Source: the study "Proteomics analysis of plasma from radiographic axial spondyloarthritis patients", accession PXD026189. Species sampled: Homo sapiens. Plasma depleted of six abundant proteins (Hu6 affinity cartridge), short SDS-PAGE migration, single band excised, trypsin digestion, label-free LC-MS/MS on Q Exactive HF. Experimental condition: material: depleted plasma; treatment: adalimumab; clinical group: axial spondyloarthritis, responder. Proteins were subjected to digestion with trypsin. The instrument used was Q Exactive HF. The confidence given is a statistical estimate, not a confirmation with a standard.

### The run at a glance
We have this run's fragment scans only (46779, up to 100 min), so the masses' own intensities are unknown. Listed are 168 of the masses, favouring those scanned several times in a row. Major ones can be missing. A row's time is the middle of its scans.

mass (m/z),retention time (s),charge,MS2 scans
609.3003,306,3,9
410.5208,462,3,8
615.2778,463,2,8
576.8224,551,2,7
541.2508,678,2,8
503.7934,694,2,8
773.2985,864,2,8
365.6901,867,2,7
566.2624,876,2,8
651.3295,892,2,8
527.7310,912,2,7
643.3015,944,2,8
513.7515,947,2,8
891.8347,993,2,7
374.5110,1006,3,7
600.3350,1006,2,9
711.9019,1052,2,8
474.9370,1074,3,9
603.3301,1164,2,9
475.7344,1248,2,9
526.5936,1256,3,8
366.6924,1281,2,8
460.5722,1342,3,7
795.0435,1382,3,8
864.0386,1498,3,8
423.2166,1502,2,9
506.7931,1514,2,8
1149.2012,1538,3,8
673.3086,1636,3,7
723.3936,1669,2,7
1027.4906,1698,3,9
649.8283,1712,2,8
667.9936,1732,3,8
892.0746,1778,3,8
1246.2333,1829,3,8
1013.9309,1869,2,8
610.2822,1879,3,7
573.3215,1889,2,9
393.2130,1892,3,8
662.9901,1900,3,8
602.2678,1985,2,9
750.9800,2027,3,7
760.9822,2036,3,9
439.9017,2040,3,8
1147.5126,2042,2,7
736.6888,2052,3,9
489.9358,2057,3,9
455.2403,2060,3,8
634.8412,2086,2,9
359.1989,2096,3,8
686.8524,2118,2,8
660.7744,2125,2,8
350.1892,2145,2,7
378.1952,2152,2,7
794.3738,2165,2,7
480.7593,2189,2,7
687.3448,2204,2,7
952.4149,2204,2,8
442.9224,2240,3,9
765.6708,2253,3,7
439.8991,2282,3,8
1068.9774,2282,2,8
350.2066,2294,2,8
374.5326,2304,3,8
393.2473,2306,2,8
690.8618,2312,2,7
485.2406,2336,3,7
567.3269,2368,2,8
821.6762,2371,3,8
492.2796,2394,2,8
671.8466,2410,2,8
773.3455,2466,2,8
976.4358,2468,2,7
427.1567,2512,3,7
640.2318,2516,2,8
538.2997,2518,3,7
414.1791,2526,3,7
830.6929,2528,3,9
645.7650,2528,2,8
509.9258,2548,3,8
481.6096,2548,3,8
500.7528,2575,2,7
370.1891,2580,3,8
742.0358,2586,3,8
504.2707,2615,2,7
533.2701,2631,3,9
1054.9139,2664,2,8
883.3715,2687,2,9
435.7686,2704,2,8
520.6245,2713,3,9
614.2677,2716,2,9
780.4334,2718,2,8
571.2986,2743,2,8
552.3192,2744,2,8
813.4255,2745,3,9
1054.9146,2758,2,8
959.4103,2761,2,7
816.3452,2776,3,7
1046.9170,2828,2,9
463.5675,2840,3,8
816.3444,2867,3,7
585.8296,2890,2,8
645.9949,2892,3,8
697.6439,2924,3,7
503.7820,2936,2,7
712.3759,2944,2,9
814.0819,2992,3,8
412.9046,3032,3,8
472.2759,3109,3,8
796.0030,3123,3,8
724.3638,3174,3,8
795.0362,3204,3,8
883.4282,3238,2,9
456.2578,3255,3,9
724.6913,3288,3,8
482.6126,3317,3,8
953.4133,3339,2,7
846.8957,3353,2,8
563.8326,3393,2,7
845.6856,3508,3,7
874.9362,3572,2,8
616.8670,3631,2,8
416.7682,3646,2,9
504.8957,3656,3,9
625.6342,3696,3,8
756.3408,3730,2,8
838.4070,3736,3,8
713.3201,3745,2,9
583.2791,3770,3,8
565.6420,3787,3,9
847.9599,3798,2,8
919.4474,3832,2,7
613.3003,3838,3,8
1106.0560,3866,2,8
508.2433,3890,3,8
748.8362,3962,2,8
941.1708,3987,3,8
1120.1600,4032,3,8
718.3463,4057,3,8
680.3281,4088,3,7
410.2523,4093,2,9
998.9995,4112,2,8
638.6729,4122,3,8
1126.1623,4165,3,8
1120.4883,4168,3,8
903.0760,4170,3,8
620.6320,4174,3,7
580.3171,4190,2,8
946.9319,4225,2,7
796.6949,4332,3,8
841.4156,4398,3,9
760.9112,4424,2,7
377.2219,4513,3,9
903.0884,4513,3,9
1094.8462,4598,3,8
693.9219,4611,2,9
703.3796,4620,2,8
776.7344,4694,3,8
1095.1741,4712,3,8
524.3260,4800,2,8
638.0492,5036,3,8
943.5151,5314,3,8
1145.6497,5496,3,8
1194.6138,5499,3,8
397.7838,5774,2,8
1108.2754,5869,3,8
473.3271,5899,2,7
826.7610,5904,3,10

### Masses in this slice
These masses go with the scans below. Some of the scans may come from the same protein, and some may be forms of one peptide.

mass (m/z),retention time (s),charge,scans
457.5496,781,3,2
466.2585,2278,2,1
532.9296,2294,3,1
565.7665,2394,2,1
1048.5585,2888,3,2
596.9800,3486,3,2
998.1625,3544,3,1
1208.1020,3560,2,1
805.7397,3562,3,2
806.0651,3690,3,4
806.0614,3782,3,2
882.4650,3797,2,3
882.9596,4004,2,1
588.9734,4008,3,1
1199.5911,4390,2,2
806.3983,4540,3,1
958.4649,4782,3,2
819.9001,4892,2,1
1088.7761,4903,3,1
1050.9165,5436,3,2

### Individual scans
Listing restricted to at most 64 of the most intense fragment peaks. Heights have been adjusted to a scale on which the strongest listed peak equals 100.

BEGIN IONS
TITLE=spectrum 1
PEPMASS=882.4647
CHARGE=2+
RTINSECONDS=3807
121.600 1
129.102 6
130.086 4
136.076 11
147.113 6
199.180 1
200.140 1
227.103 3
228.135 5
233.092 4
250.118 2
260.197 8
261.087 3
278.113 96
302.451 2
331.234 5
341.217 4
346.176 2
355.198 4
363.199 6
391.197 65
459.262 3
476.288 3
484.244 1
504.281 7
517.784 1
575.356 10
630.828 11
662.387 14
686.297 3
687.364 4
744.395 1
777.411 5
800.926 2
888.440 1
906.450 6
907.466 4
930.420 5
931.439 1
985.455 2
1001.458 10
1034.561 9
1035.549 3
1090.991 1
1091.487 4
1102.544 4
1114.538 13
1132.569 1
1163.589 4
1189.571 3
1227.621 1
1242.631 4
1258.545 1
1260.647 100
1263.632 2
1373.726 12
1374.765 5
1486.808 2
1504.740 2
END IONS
Matches: {"YNILPEKEDSPFALK": "almost certain"}
Interpreted peaks: 147.113 (y1), 260.197 (y2), 331.234 (y3), 575.356 (y5), 662.387 (y6), 777.411 (y7), 906.450 (y8), 1034.561 (y9), 517.784 (y9++), 1163.589 (y10), 1260.647 (y11), 630.828 (y11++), 1373.726 (y12), 687.364 (y12++), 1486.808 (y13), 800.926 (y14++), 278.113 (b2), 391.197 (b3), 504.281 (b4), 1102.544 (b9), 1189.571 (b10), 1504.740 (b13), 129.102 (y1-H2O), 130.086 (y1-NH3), 888.440 (y8-H2O), 1242.631 (y11-H2O), 261.087 (b2-NH3), 250.118 (a2), 363.199 (a3), 476.288 (a4), 200.140 (int(NI-CO)), 227.103 (int(PE)), 228.135 (int(NI)), 341.217 (int(NIL)), 355.198 (int(PEK)), 686.297 (int(PEKEDS)), 136.076 (imm. Y)

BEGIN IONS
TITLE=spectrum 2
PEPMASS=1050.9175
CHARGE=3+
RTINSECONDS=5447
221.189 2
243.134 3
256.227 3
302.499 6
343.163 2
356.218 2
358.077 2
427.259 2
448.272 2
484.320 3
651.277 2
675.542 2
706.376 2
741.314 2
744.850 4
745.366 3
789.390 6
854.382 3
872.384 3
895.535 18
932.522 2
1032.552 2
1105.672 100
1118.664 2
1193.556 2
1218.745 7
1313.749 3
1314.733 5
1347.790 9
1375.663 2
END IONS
Matches: {"GGVEDEATLSAYVTIALLEIPLPVTNPIVR": "highly likely"}
Interpreted peaks: 484.320 (y4), 895.535 (y8), 448.272 (y8++), 1105.672 (y10), 1218.745 (y11), 1347.790 (y12), 343.163 (b4), 872.384 (b9), 1193.556 (b12), 741.314 (b8-H2O), 854.382 (b9-H2O), 1375.663 (b14-H2O), 243.134 (int(LE)), 356.218 (int(LLE))

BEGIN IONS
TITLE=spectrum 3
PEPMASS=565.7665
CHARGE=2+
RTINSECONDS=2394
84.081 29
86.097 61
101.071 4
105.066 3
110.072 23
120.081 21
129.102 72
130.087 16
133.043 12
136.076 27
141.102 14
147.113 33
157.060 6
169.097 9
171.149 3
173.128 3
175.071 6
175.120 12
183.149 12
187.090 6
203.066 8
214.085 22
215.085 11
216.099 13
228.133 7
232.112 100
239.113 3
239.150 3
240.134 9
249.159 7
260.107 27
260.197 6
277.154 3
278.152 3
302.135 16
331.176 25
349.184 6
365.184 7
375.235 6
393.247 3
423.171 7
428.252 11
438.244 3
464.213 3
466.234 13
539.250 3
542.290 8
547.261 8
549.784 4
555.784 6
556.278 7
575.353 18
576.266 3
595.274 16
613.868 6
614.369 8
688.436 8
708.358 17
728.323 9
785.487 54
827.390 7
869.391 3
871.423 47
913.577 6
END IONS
Matches: {"C[Carbamidomethyl]VYLQ[Deamidated]TSMK": "almost certain"}
Interpreted peaks: 147.113 (y1), 278.152 (y2), 365.184 (y3), 466.234 (y4), 595.274 (y5), 708.358 (y6), 871.423 (y7), 260.107 (b2), 423.171 (b3), 129.102 (y1-H2O), 130.087 (y1-NH3), 133.043 (a1), 232.112 (a2), 249.159 (int(YL-CO)), 277.154 (int(YL)), 84.081 (imm. K-NH3), 86.097 (imm. L/I), 136.076 (imm. Y)

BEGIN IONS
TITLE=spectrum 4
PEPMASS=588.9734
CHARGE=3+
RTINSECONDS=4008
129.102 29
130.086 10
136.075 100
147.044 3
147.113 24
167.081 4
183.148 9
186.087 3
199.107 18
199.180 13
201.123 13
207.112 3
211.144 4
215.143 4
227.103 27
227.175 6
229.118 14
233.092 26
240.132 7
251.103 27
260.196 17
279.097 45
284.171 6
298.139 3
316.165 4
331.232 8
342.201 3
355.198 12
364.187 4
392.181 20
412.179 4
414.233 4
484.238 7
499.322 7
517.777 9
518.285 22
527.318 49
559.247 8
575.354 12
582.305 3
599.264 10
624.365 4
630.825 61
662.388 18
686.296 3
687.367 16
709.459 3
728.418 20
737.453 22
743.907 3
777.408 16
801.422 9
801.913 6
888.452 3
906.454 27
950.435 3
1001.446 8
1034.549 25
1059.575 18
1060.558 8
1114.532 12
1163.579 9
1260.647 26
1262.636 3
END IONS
Against scan 1, this peptide measures about 0.98 Da heavier. The peaks in common include scan 1's y6, y7, y8, y9, y9++, y11, y11++ and y12++. Shifted by that mass, divided by the ion's charge: that scan's b2 to 279.097, b3 to 392.181, y14++ to 801.422.
Matches: {"YN[Deamidated]ILPEKEDSPFALK": "almost certain"}
Interpreted peaks: 147.113 (y1), 260.196 (y2), 331.232 (y3), 575.354 (y5), 662.388 (y6), 777.408 (y7), 906.454 (y8), 1034.549 (y9), 517.777 (y9++), 1260.647 (y11), 630.825 (y11++), 687.367 (y12++), 743.907 (y13++), 801.422 (y14++), 279.097 (b2), 392.181 (b3), 129.102 (y1-H2O), 130.086 (y1-NH3), 251.103 (a2), 364.187 (a3), 183.148 (int(LP-CO)), 199.107 (int(PE-CO)), 199.180 (int(IL-CO)), 201.123 (int(N[Deamidated]I-CO)), 211.144 (int(LP)), 227.103 (int(PE)), 227.175 (int(IL)), 229.118 (int(N[Deamidated]I)), 316.165 (int(PFA)), 342.201 (int(N[Deamidated]IL)), 355.198 (int(PEK)), 484.238 (int(PEKE)), 599.264 (int(PEKED)), 686.296 (int(PEKEDS)), 136.075 (imm. Y)

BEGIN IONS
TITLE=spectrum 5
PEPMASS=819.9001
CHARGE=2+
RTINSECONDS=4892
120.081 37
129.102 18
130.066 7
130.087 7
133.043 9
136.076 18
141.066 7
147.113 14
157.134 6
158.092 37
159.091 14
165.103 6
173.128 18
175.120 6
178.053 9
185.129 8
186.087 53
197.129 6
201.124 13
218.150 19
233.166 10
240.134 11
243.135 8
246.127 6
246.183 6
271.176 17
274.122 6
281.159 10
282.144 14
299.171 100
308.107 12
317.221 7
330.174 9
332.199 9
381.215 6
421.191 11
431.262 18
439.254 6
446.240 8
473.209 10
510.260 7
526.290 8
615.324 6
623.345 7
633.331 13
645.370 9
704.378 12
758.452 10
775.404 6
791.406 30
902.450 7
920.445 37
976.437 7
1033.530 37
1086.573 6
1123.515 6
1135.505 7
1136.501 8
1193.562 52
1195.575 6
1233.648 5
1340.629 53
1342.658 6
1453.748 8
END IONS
Matches: {"NALFC[Carbamidomethyl]LESAW[Oxidation]NVAK": "highly likely"}
Interpreted peaks: 147.113 (y1), 218.150 (y2), 317.221 (y3), 431.262 (y4), 633.331 (y5), 704.378 (y6), 791.406 (y7), 920.445 (y8), 1033.530 (y9), 1193.562 (y10), 1340.629 (y11), 186.087 (b2), 299.171 (b3), 446.240 (b4), 129.102 (y1-H2O), 130.087 (y1-NH3), 201.124 (y2-NH3), 281.159 (b3-H2O), 282.144 (b3-NH3), 158.092 (a2), 271.176 (a3), 157.134 (int(AL-CO)), 185.129 (int(AL)), 243.135 (int(LE)), 246.127 (int(C[Carbamidomethyl]L-CO)), 274.122 (int(C[Carbamidomethyl]L)), 308.107 (int(FC[Carbamidomethyl])), 332.199 (int(ALF)), 421.191 (int(LFC[Carbamidomethyl])), 120.081 (imm. F), 133.043 (imm. C(cam)), 159.091 (imm. W)

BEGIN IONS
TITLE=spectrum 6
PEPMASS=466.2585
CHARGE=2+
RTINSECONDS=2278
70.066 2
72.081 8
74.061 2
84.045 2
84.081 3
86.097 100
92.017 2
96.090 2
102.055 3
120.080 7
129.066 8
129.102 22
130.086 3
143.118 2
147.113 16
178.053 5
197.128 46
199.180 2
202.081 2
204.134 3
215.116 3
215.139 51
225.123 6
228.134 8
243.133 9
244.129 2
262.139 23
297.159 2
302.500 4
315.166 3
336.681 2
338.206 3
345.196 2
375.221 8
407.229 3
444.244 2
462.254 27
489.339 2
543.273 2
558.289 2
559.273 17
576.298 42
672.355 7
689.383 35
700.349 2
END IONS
Matches: {"EILNSLDK": "almost certain"}
Interpreted peaks: 147.113 (y1), 262.139 (y2), 375.221 (y3), 462.254 (y4), 576.298 (y5), 689.383 (y6), 345.196 (y6++), 243.133 (b2), 129.102 (y1-H2O), 130.086 (y1-NH3), 244.129 (y2-H2O), 444.244 (y4-H2O), 558.289 (y5-H2O), 559.273 (y5-NH3), 672.355 (y6-NH3), 336.681 (y6-NH3++), 225.123 (b2-H2O), 338.206 (b3-H2O), 102.055 (a1), 215.139 (a2), 202.081 (int(NS)), 228.134 (int(LN)), 315.166 (int(LNS)), 84.045 (imm. E-H2O), 84.081 (imm. K-NH3), 86.097 (imm. L/I)

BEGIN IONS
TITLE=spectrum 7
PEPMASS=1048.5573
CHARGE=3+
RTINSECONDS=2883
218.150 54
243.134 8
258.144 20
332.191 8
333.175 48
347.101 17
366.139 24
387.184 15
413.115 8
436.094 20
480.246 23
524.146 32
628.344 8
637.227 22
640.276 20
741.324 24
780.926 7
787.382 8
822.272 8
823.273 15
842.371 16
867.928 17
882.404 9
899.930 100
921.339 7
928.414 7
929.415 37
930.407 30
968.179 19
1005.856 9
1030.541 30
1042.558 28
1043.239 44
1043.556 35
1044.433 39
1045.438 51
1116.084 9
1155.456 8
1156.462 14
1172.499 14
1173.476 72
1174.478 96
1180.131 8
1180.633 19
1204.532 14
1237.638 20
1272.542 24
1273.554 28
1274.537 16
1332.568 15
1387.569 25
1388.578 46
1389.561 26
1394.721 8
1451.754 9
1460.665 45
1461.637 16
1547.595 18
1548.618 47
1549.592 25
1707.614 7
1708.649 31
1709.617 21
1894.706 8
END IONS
Matches: {"EILNSLDKEAVKEDNLVHWERPQRPK": "about even"}
Interpreted peaks: 1116.084 (y18++), 1180.131 (y19++), 1237.638 (y20++), 1394.721 (y23++), 243.134 (b2), 1451.754 (b13-H2O), 1180.633 (y19++ isotope)

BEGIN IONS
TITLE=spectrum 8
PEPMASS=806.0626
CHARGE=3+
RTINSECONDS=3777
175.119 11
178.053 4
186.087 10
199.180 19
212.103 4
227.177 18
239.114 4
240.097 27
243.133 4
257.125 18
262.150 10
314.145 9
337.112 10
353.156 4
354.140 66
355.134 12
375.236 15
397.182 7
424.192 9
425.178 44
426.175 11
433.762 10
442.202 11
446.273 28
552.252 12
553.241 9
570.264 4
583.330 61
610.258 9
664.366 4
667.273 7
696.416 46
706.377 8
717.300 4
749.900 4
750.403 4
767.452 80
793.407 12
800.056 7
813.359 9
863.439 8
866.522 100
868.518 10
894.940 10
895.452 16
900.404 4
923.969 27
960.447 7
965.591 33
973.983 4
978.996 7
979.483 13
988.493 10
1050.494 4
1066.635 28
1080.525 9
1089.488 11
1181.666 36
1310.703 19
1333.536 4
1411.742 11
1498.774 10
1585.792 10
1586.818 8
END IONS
Matches: {"QQNAQGGFSSTQ[Deamidated]DTVVALHALSR": "almost certain"}
Interpreted peaks: 175.119 (y1), 262.150 (y2), 375.236 (y3), 446.273 (y4), 583.330 (y5), 696.416 (y6), 767.452 (y7), 866.522 (y8), 433.762 (y8++), 965.591 (y9), 1066.635 (y10), 1181.666 (y11), 1310.703 (y12), 1411.742 (y13), 706.377 (y13++), 1498.774 (y14), 749.900 (y14++), 1585.792 (y15), 793.407 (y15++), 895.452 (y17++), 923.969 (y18++), 1080.525 (y21++), 257.125 (b2), 442.202 (b4), 570.264 (b5), 978.996 (y19-H2O++), 979.483 (y19-NH3++), 239.114 (b2-H2O), 240.097 (b2-NH3), 353.156 (b3-H2O), 354.140 (b3-NH3), 424.192 (b4-H2O), 425.178 (b4-NH3), 552.252 (b5-H2O), 553.241 (b5-NH3), 610.258 (b6-NH3), 667.273 (b7-NH3), 813.359 (b8-H2O), 900.404 (b9-H2O), 1333.536 (b13-NH3), 800.056 (parent-H2O+++), 186.087 (int(NA)), 314.145 (int(QNA)), 750.403 (y14++ isotope)

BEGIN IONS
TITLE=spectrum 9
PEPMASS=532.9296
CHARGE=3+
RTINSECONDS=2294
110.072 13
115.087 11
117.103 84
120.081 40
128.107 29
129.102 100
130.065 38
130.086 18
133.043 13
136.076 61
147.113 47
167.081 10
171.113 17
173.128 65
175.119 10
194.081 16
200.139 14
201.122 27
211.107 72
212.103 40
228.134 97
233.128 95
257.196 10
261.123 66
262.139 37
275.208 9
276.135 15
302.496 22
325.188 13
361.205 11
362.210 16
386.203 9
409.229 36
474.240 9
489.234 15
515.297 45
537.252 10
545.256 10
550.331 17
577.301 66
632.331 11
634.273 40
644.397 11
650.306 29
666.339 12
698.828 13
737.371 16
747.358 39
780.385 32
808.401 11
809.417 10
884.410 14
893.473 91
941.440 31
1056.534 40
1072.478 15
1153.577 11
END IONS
Matches: {"VTPNLMGHLC[Carbamidomethyl]GNQR": "almost certain"}
Interpreted peaks: 175.119 (y1), 474.240 (y4), 634.273 (y5), 747.358 (y6), 884.410 (y7), 941.440 (y8), 1072.478 (y9), 650.306 (y11++), 698.828 (y12++), 201.122 (b2), 173.128 (a2), 110.072 (imm. H), 133.043 (imm. C(cam))

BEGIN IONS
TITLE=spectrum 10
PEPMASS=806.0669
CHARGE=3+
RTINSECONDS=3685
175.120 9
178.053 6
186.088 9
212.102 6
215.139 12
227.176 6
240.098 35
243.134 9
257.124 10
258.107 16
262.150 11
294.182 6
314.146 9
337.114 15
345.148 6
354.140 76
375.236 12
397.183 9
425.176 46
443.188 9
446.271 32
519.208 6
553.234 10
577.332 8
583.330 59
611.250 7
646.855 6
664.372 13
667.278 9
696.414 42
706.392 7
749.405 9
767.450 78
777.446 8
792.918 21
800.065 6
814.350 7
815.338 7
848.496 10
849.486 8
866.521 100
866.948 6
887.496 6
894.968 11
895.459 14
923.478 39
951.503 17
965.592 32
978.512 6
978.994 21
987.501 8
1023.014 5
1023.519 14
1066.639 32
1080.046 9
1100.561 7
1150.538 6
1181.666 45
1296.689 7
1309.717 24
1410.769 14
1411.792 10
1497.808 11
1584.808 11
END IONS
Same precursor as scan 8, but 2 min earlier. A modification may sit on another residue here, which would move the fragments between the two sites. Shared peaks include that scan's y4, y5, y6, y7, y8, y9, y10 and y11.
Matches: {"Q[Deamidated]QNAQGGFSSTQDTVVALHALSR": "highly likely", "QQ[Deamidated]NAQGGFSSTQDTVVALHALSR": "less likely"}
The peaks do not settle the modification site.
Interpreted peaks (first sequence): 175.120 (y1), 262.150 (y2), 375.236 (y3), 446.271 (y4), 583.330 (y5), 696.414 (y6), 767.450 (y7), 866.521 (y8), 965.592 (y9), 1066.639 (y10), 1181.666 (y11), 1309.717 (y12), 1410.769 (y13), 1497.808 (y14), 749.405 (y14++), 1584.808 (y15), 792.918 (y15++), 894.968 (y17++), 923.478 (y18++), 987.501 (y19++), 1023.014 (y20++), 1080.046 (y21++), 258.107 (b2), 443.188 (b4), 848.496 (y8-H2O), 849.486 (y8-NH3), 646.855 (y12-NH3++), 978.512 (y19-H2O++), 978.994 (y19-NH3++), 240.098 (b2-H2O), 354.140 (b3-H2O), 425.176 (b4-H2O), 553.234 (b5-H2O), 611.250 (b6-NH3), 667.278 (b7-H2O), 814.350 (b8-H2O), 815.338 (b8-NH3), 800.065 (parent-H2O+++), 186.088 (int(NA)), 257.124 (int(AQG)), 314.146 (int(QNA))

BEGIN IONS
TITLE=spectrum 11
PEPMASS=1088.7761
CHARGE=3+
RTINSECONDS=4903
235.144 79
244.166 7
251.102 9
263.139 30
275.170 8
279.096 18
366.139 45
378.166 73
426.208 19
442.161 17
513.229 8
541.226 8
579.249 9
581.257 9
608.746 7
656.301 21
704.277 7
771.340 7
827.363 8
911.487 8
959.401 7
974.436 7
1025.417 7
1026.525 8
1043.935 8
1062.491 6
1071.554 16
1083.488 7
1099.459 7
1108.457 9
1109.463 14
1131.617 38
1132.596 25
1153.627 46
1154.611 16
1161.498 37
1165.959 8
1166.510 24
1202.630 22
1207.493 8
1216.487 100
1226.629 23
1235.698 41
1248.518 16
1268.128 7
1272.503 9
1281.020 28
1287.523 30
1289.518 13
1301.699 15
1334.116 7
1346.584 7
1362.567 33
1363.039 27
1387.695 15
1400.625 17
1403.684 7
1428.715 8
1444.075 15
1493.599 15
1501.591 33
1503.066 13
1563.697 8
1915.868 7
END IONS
Matches: {"VYDYYETDESVVAEYIAPC[Carbamidomethyl]STDTEHGNV, carrying a calcium ion in place of two protons (+37.947 Da) at an undetermined site": "highly likely"}
Interpreted peaks: 426.208 (y4), 656.301 (y6), 959.401 (y9), 1216.487 (y11), 608.746 (y11++), 1287.523 (y12), 1400.625 (y13), 1563.697 (y14), 1043.935 (y19++), 1108.457 (y20++), 1165.959 (y21++), 1281.020 (y23++), 1362.567 (y24++), 1444.075 (y25++), 1501.591 (y26++), 263.139 (b2), 378.166 (b3), 541.226 (b4), 1099.459 (y20-H2O++), 1207.493 (y22-H2O++), 1272.503 (y23-NH3++), 235.144 (a2), 513.229 (a4), 251.102 (int(YD-CO)), 279.096 (int(YD)), 442.161 (int(YDY))

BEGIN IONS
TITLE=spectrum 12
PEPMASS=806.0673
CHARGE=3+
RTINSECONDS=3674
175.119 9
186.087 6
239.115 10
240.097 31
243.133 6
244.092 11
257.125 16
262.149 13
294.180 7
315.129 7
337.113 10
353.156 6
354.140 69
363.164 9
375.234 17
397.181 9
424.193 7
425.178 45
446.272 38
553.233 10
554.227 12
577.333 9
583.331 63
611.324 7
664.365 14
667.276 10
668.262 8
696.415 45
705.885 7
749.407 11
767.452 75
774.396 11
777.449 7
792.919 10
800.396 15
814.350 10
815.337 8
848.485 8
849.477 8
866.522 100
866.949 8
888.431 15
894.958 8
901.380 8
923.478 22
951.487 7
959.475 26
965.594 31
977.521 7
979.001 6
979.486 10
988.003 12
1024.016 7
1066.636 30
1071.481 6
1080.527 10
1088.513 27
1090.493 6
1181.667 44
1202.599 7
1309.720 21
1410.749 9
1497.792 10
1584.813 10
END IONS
Same precursor as scan 10 and at about the same time. A modification may sit on another residue here, which would move the fragments between the two sites. Shared peaks include scan 10's y12, y13, y14, y14++, y15, y15++, y17++ and y18++.
Matches: {"QQNAQ[Deamidated]GGFSSTQDTVVALHALSR": "almost certain"}
Interpreted peaks: 175.119 (y1), 262.149 (y2), 375.234 (y3), 446.272 (y4), 583.331 (y5), 696.415 (y6), 767.452 (y7), 866.522 (y8), 965.594 (y9), 1066.636 (y10), 1181.667 (y11), 1309.720 (y12), 1410.749 (y13), 705.885 (y13++), 1497.792 (y14), 749.407 (y14++), 1584.813 (y15), 792.919 (y15++), 894.958 (y17++), 923.478 (y18++), 988.003 (y19++), 1080.527 (y21++), 257.125 (b2), 979.001 (y19-H2O++), 979.486 (y19-NH3++), 239.115 (b2-H2O), 240.097 (b2-NH3), 353.156 (b3-H2O), 354.140 (b3-NH3), 424.193 (b4-H2O), 425.178 (b4-NH3), 553.233 (b5-H2O), 554.227 (b5-NH3), 667.276 (b7-H2O), 668.262 (b7-NH3), 814.350 (b8-H2O), 815.337 (b8-NH3), 901.380 (b9-H2O), 800.396 (parent-NH3+++), 186.087 (int(NA)), 244.092 (int(QD)), 315.129 (int(NAQ[Deamidated]))

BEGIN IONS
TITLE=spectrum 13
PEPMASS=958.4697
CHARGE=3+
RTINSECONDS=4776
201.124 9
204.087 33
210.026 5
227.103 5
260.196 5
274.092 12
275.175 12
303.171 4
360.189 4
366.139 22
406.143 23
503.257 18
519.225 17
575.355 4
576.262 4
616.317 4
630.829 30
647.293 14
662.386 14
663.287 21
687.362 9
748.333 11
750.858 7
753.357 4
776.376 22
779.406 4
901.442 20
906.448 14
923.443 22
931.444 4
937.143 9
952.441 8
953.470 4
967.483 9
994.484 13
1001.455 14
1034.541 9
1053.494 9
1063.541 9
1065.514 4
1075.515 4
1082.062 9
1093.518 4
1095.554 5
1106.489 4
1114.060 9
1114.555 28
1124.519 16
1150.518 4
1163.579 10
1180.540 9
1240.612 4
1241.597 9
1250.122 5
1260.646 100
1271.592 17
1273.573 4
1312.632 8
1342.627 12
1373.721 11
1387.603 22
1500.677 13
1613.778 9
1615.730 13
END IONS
Compared with scan 1, the neutral mass is about 1109.47 Da heavier. The peaks in common include scan 1's y6, y8, y9, y10, y11, y11++, y12 and y12++. Moved by the same mass: scan 1's b2 to 1387.603 (b11 here), b3 to 1500.677 (b12 here), b4 to 1613.778 (b13 here).
Matches: {"C[Pyro-carbamidomethyl]VYLQTSM[Oxidation]KYNILPEKEDSPFALK": "more likely than not"}
Interpreted peaks: 260.196 (y2), 575.355 (y5), 662.386 (y6), 906.448 (y8), 1034.541 (y9), 1163.579 (y10), 1260.646 (y11), 630.829 (y11++), 1373.721 (y12), 687.362 (y12++), 1063.541 (y18++), 1114.060 (y19++), 406.143 (b3), 519.225 (b4), 647.293 (b5), 748.333 (b6), 1273.573 (b10), 1387.603 (b11), 1500.677 (b12), 750.858 (b12++), 1613.778 (b13), 1082.062 (y19-CH4SO++), 937.143 (parent-CH4SO+++), 227.103 (int(PE))

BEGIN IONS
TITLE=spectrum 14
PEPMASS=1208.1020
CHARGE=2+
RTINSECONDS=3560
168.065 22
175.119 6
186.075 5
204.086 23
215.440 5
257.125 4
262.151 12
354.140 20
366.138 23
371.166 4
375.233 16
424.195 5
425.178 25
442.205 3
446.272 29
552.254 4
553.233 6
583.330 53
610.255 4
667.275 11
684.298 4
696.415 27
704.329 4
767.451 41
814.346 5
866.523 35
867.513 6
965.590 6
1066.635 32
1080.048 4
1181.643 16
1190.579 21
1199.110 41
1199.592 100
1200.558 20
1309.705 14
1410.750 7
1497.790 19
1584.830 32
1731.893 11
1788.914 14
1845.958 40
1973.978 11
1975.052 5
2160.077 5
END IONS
Against scan 8, this peptide measures about 0.98 Da lighter. The peaks in common include that scan's y4, y5, y6, y7, y8, y9, y10 and y11. Moved by the same mass, divided by the ion's charge: scan 8's y12 to 1309.705, y13 to 1410.750, y14 to 1497.790, y15 to 1584.830, y21++ to 1080.048.
Matches: {"QQNAQGGFSSTQDTVVALHALSR": "almost certain"}
Interpreted peaks: 175.119 (y1), 262.151 (y2), 375.233 (y3), 446.272 (y4), 583.330 (y5), 696.415 (y6), 767.451 (y7), 866.523 (y8), 965.590 (y9), 1066.635 (y10), 1181.643 (y11), 1309.705 (y12), 1410.750 (y13), 1497.790 (y14), 1584.830 (y15), 1731.893 (y16), 1788.914 (y17), 1845.958 (y18), 1973.978 (y19), 1080.048 (y21++), 257.125 (b2), 371.166 (b3), 442.205 (b4), 684.298 (b7), 354.140 (b3-NH3), 424.195 (b4-H2O), 425.178 (b4-NH3), 552.254 (b5-H2O), 553.233 (b5-NH3), 610.255 (b6-NH3), 667.275 (b7-NH3), 814.346 (b8-NH3), 1199.110 (parent-H2O++), 1199.592 (parent-NH3++)

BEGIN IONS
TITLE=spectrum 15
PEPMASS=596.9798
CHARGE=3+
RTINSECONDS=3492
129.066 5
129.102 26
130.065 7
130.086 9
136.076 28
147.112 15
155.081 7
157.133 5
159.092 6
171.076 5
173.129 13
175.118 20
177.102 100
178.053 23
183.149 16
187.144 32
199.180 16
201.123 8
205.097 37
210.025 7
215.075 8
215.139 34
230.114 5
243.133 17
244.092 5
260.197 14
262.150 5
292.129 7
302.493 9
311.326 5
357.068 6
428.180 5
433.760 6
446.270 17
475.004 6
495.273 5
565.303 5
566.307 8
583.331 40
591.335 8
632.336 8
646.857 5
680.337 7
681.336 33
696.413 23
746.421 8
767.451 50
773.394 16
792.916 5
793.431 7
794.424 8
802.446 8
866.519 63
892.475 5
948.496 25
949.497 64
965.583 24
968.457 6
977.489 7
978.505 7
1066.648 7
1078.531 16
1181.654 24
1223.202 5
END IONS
Relative to scan 14, the neutral mass is about 626.27 Da lighter. The peaks in common include scan 14's y4, y5, y6, y7, y8, y9, y10 and y11.
Matches: {"GFSSTQDTVVALHALSR": "almost certain"}
Interpreted peaks: 175.118 (y1), 262.150 (y2), 446.270 (y4), 583.331 (y5), 696.413 (y6), 767.451 (y7), 866.519 (y8), 433.760 (y8++), 965.583 (y9), 1066.648 (y10), 1181.654 (y11), 591.335 (y11++), 792.916 (y15++), 205.097 (b2), 292.129 (b3), 566.307 (y5-NH3), 646.857 (y12-NH3++), 177.102 (a2), 173.129 (int(TV-CO)), 201.123 (int(TV)), 230.114 (int(TQ)), 244.092 (int(QD))

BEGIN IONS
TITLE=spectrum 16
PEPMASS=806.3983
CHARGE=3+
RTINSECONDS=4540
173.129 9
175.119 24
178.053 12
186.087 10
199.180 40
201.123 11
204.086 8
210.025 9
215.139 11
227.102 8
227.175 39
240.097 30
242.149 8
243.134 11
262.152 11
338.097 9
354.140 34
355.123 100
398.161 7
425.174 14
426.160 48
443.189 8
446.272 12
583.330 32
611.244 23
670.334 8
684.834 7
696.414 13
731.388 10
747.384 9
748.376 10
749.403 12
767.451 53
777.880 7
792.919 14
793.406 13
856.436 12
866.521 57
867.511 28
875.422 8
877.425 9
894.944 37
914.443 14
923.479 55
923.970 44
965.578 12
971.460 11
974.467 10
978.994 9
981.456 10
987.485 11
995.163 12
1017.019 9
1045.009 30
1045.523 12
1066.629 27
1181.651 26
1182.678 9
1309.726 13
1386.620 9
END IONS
Matches: {"Q[Deamidated]QNAQGGFSSTQDTVVALHALSR as its M+1 isotope": "more likely than not", "QQ[Deamidated]NAQ[Deamidated]GGFSSTQDTVVALHALSR": "less likely", "QQN[Deamidated]AQ[Deamidated]GGFSSTQDTVVALHALSR": "less likely"}
Interpreted peaks (first sequence): 175.119 (y1), 262.152 (y2), 446.272 (y4), 583.330 (y5), 696.414 (y6), 767.451 (y7), 866.521 (y8), 965.578 (y9), 1066.629 (y10), 1181.651 (y11), 1309.726 (y12), 749.403 (y14++), 792.919 (y15++), 923.479 (y18++), 443.189 (b4), 978.994 (y19-NH3++), 240.097 (b2-H2O), 354.140 (b3-H2O), 355.123 (b3-NH3), 425.174 (b4-H2O), 426.160 (b4-NH3), 611.244 (b6-NH3), 173.129 (int(TV-CO)), 186.087 (int(NA)), 201.123 (int(TV))

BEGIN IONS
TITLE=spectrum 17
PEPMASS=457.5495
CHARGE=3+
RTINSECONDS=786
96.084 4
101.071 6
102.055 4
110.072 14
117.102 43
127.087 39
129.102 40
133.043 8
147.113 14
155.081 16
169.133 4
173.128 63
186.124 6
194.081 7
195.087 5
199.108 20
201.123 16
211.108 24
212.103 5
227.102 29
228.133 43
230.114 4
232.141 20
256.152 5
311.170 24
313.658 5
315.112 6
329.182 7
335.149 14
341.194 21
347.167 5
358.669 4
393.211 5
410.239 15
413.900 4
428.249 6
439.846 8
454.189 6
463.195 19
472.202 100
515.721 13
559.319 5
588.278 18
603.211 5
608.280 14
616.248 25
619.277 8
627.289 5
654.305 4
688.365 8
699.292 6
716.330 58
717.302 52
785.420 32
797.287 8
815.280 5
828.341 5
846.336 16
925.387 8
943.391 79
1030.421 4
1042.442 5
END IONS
Matches: {"VQTVPQ[Deamidated]TC[Carbamidomethyl]DGHK": "almost certain"}
Interpreted peaks: 147.113 (y1), 341.194 (y3), 616.248 (y5), 717.302 (y6), 846.336 (y7), 943.391 (y8), 472.202 (y8++), 1042.442 (y9), 228.133 (b2), 329.182 (b3), 428.249 (b4), 129.102 (y1-H2O), 699.292 (y6-H2O), 828.341 (y7-H2O), 925.387 (y8-H2O), 463.195 (y8-H2O++), 627.289 (y11-H2O++), 211.108 (b2-NH3), 311.170 (b3-H2O), 410.239 (b4-H2O), 173.128 (int(TV-CO)), 195.087 (int(GH)), 199.108 (int(PQ[Deamidated]-CO)), 201.123 (int(TV)), 212.103 (int(QT-H2O)), 227.102 (int(PQ[Deamidated])), 230.114 (int(QT)), 603.211 (int(PQ[Deamidated]TC[Carbamidomethyl]D)), 101.071 (imm. Q), 110.072 (imm. H), 133.043 (imm. C(cam))

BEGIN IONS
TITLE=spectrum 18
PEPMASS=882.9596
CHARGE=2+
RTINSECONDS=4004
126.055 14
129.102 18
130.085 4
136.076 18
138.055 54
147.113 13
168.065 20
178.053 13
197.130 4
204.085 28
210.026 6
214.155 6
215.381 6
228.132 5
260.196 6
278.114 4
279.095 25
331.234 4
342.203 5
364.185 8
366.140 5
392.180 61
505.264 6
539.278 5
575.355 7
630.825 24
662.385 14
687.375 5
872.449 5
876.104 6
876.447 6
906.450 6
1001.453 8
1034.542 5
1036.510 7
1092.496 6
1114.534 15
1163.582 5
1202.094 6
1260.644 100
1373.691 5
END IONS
The same neutral mass as scan 4, in a different charge state and at about the same time. The peaks in common include scan 4's y3, y5, y6, y8, y9, y11, y11++ and y12++.
Matches: {"YN[Deamidated]ILPEKEDSPFALK": "almost certain"}
Interpreted peaks: 147.113 (y1), 260.196 (y2), 331.234 (y3), 575.355 (y5), 662.385 (y6), 906.450 (y8), 1034.542 (y9), 1163.582 (y10), 1260.644 (y11), 630.825 (y11++), 687.375 (y12++), 279.095 (b2), 392.180 (b3), 505.264 (b4), 129.102 (y1-H2O), 130.085 (y1-NH3), 364.185 (a3), 342.203 (int(N[Deamidated]IL)), 136.076 (imm. Y)

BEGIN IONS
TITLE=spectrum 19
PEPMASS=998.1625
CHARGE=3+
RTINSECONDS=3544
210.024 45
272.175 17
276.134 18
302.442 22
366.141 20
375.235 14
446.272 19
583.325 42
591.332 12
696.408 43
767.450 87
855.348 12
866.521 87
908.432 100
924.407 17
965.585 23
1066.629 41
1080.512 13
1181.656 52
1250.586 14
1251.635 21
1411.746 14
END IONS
Matches: {"WIM[Oxidation]KQQNAQGGFSSTQ[Deamidated]DTVVALHALSR as its M+2 isotope": "about even", "WIM[Oxidation]KQQN[Deamidated]AQGGFSSTQDTVVALHALSR as its M+2 isotope": "less likely", "WIM[Oxidation]KQ[Deamidated]QNAQGGFSSTQDTVVALHALSR as its M+2 isotope": "less likely", "WIM[Oxidation]KQQ[Deamidated]NAQGGFSSTQDTVVALHALSR as its M+2 isotope": "less likely"}
Interpreted peaks (first sequence): 375.235 (y3), 446.272 (y4), 583.325 (y5), 696.408 (y6), 767.450 (y7), 866.521 (y8), 965.585 (y9), 1066.629 (y10), 1181.656 (y11), 591.332 (y11++), 1411.746 (y13), 272.175 (a2), 276.134 (int(M[Oxidation]K))

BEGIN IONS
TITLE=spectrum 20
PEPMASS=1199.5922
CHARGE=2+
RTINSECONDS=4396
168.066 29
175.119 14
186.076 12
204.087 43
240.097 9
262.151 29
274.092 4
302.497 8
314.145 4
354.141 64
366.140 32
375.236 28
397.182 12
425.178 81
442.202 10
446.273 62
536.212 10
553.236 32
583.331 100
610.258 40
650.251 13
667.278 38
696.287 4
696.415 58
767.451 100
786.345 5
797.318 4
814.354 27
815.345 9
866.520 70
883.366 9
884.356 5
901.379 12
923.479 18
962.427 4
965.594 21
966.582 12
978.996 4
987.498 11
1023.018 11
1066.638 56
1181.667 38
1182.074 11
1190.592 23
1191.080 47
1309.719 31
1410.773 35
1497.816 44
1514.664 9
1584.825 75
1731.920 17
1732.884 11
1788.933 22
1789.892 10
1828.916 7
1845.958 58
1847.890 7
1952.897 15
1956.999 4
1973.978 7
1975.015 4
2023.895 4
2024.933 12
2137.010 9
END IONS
Against scan 14, the neutral mass is about 17.02 Da lighter. Recurring here: scan 14's y12, y13, y14, y15, y16, y17, y18 and y19. Moved by the same mass: scan 14's b3 to 354.141, b4 to 425.178, b7 to 667.278.
Matches: {"[Gln->pyro-Glu]-QQNAQGGFSSTQDTVVALHALSR": "almost certain"}
Interpreted peaks: 175.119 (y1), 262.151 (y2), 375.236 (y3), 446.273 (y4), 583.331 (y5), 696.415 (y6), 767.451 (y7), 866.520 (y8), 965.594 (y9), 1066.638 (y10), 1181.667 (y11), 1309.719 (y12), 1410.773 (y13), 1497.816 (y14), 1584.825 (y15), 1731.920 (y16), 1788.933 (y17), 1845.958 (y18), 923.479 (y18++), 1973.978 (y19), 987.498 (y19++), 1023.018 (y20++), 240.097 (b2), 354.141 (b3), 425.178 (b4), 553.236 (b5), 610.258 (b6), 667.278 (b7), 814.354 (b8), 901.379 (b9), 1952.897 (b19), 2137.010 (b21), 1828.916 (y18-NH3), 1956.999 (y19-NH3), 978.996 (y19-NH3++), 536.212 (b5-NH3), 650.251 (b7-NH3), 797.318 (b8-NH3), 883.366 (b9-H2O), 884.356 (b9-NH3), 1514.664 (b15-H2O), 397.182 (a4), 1190.592 (parent-H2O++), 1191.080 (parent-NH3++), 314.145 (int(QNA)), 442.202 (int(QNAQ))

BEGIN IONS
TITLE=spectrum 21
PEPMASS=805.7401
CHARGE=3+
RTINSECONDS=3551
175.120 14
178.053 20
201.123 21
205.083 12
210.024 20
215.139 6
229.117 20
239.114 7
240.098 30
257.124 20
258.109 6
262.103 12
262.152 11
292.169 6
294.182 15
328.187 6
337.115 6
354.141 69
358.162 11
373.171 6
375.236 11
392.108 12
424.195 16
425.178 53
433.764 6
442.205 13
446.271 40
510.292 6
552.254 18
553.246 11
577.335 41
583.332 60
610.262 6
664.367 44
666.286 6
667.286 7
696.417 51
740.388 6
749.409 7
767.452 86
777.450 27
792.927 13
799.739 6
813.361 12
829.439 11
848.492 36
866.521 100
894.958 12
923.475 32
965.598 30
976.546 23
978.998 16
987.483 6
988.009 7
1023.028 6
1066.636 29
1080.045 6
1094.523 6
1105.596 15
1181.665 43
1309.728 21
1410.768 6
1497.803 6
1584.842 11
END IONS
Same neutral mass as scan 14, in a different charge state and at about the same time. Shared peaks include that scan's y9, y10, y11, y12, y13, y14, y15 and y21++.
Matches: {"QQNAQGGFSSTQDTVVALHALSR": "almost certain"}
Interpreted peaks: 175.120 (y1), 262.152 (y2), 375.236 (y3), 446.271 (y4), 583.332 (y5), 292.169 (y5++), 696.417 (y6), 767.452 (y7), 866.521 (y8), 433.764 (y8++), 965.598 (y9), 1066.636 (y10), 1181.665 (y11), 1309.728 (y12), 1410.768 (y13), 1497.803 (y14), 749.409 (y14++), 1584.842 (y15), 792.927 (y15++), 894.958 (y17++), 923.475 (y18++), 1023.028 (y20++), 1080.045 (y21++), 257.124 (b2), 442.205 (b4), 978.998 (y19-NH3++), 239.114 (b2-H2O), 240.098 (b2-NH3), 354.141 (b3-NH3), 424.195 (b4-H2O), 425.178 (b4-NH3), 552.254 (b5-H2O), 610.262 (b6-NH3), 667.286 (b7-NH3), 813.361 (b8-H2O), 799.739 (parent-H2O+++), 201.123 (int(TV))
Looks chimeric with: LEDM[Oxidation]EQALSPSVFK (2+, m/z 805.40): 294.182 (y2), 358.162 (b3), 577.335 (y5), 664.367 (y6), 777.450 (y7), 848.492 (y8), 976.546 (y9), 1105.596 (y10)

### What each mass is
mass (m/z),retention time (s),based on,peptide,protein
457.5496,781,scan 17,VQTVPQ[Deamidated]TC[Carbamidomethyl]DGHK,PZP
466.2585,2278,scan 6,EILNSLDK,PZP
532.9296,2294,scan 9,VTPNLMGHLC[Carbamidomethyl]GNQR,ECM1
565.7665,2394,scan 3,C[Carbamidomethyl]VYLQ[Deamidated]TSMK,PZP
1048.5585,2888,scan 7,EILNSLDKEAVKEDNLVHWERPQRPK (uncertain),"PZP, if the peptide is right"
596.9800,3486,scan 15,GFSSTQDTVVALHALSR,PZP
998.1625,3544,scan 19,WIM[Oxidation]KQQNAQGGFSSTQ[Deamidated]DTVVALHALSR as its M+2 isotope (only a guess),"PZP, if the peptide is right"
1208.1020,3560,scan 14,QQNAQGGFSSTQDTVVALHALSR,PZP
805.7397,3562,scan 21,QQNAQGGFSSTQDTVVALHALSR,PZP
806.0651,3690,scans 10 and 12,QQNAQ[Deamidated]GGFSSTQDTVVALHALSR,PZP
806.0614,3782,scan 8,QQNAQGGFSSTQ[Deamidated]DTVVALHALSR,PZP
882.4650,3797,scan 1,YNILPEKEDSPFALK,PZP
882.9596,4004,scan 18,YN[Deamidated]ILPEKEDSPFALK,PZP
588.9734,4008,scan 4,YN[Deamidated]ILPEKEDSPFALK,PZP
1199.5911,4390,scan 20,[Gln->pyro-Glu]-QQNAQGGFSSTQDTVVALHALSR,PZP
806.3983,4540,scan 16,Q[Deamidated]QNAQGGFSSTQDTVVALHALSR as its M+1 isotope (modification uncertain),PZP
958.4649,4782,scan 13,C[Pyro-carbamidomethyl]VYLQTSM[Oxidation]KYNILPEKEDSPFALK (uncertain),"PZP, if the peptide is right"
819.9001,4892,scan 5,NALFC[Carbamidomethyl]LESAW[Oxidation]NVAK,PZP
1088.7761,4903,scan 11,"VYDYYETDESVVAEYIAPC[Carbamidomethyl]STDTEHGNV plus a calcium ion in place of two protons (+37.947 Da), site not determined",PZP
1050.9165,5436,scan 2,GGVEDEATLSAYVTIALLEIPLPVTNPIVR,PZP

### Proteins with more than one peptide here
- Scans 1, 2, 3, 4, 5, 6, 8, 10, 11, 12, 14, 15, 16, 17, 18, 20 and 21: 9 peptides of Pregnancy zone protein (PZP, P20742). These scans cover residues 1099-1142, 1171-1178, 1247-1269, 1327-1362 and 1455-1482 of its 1482 residues. Scans 7, 13 and 19 may belong here too.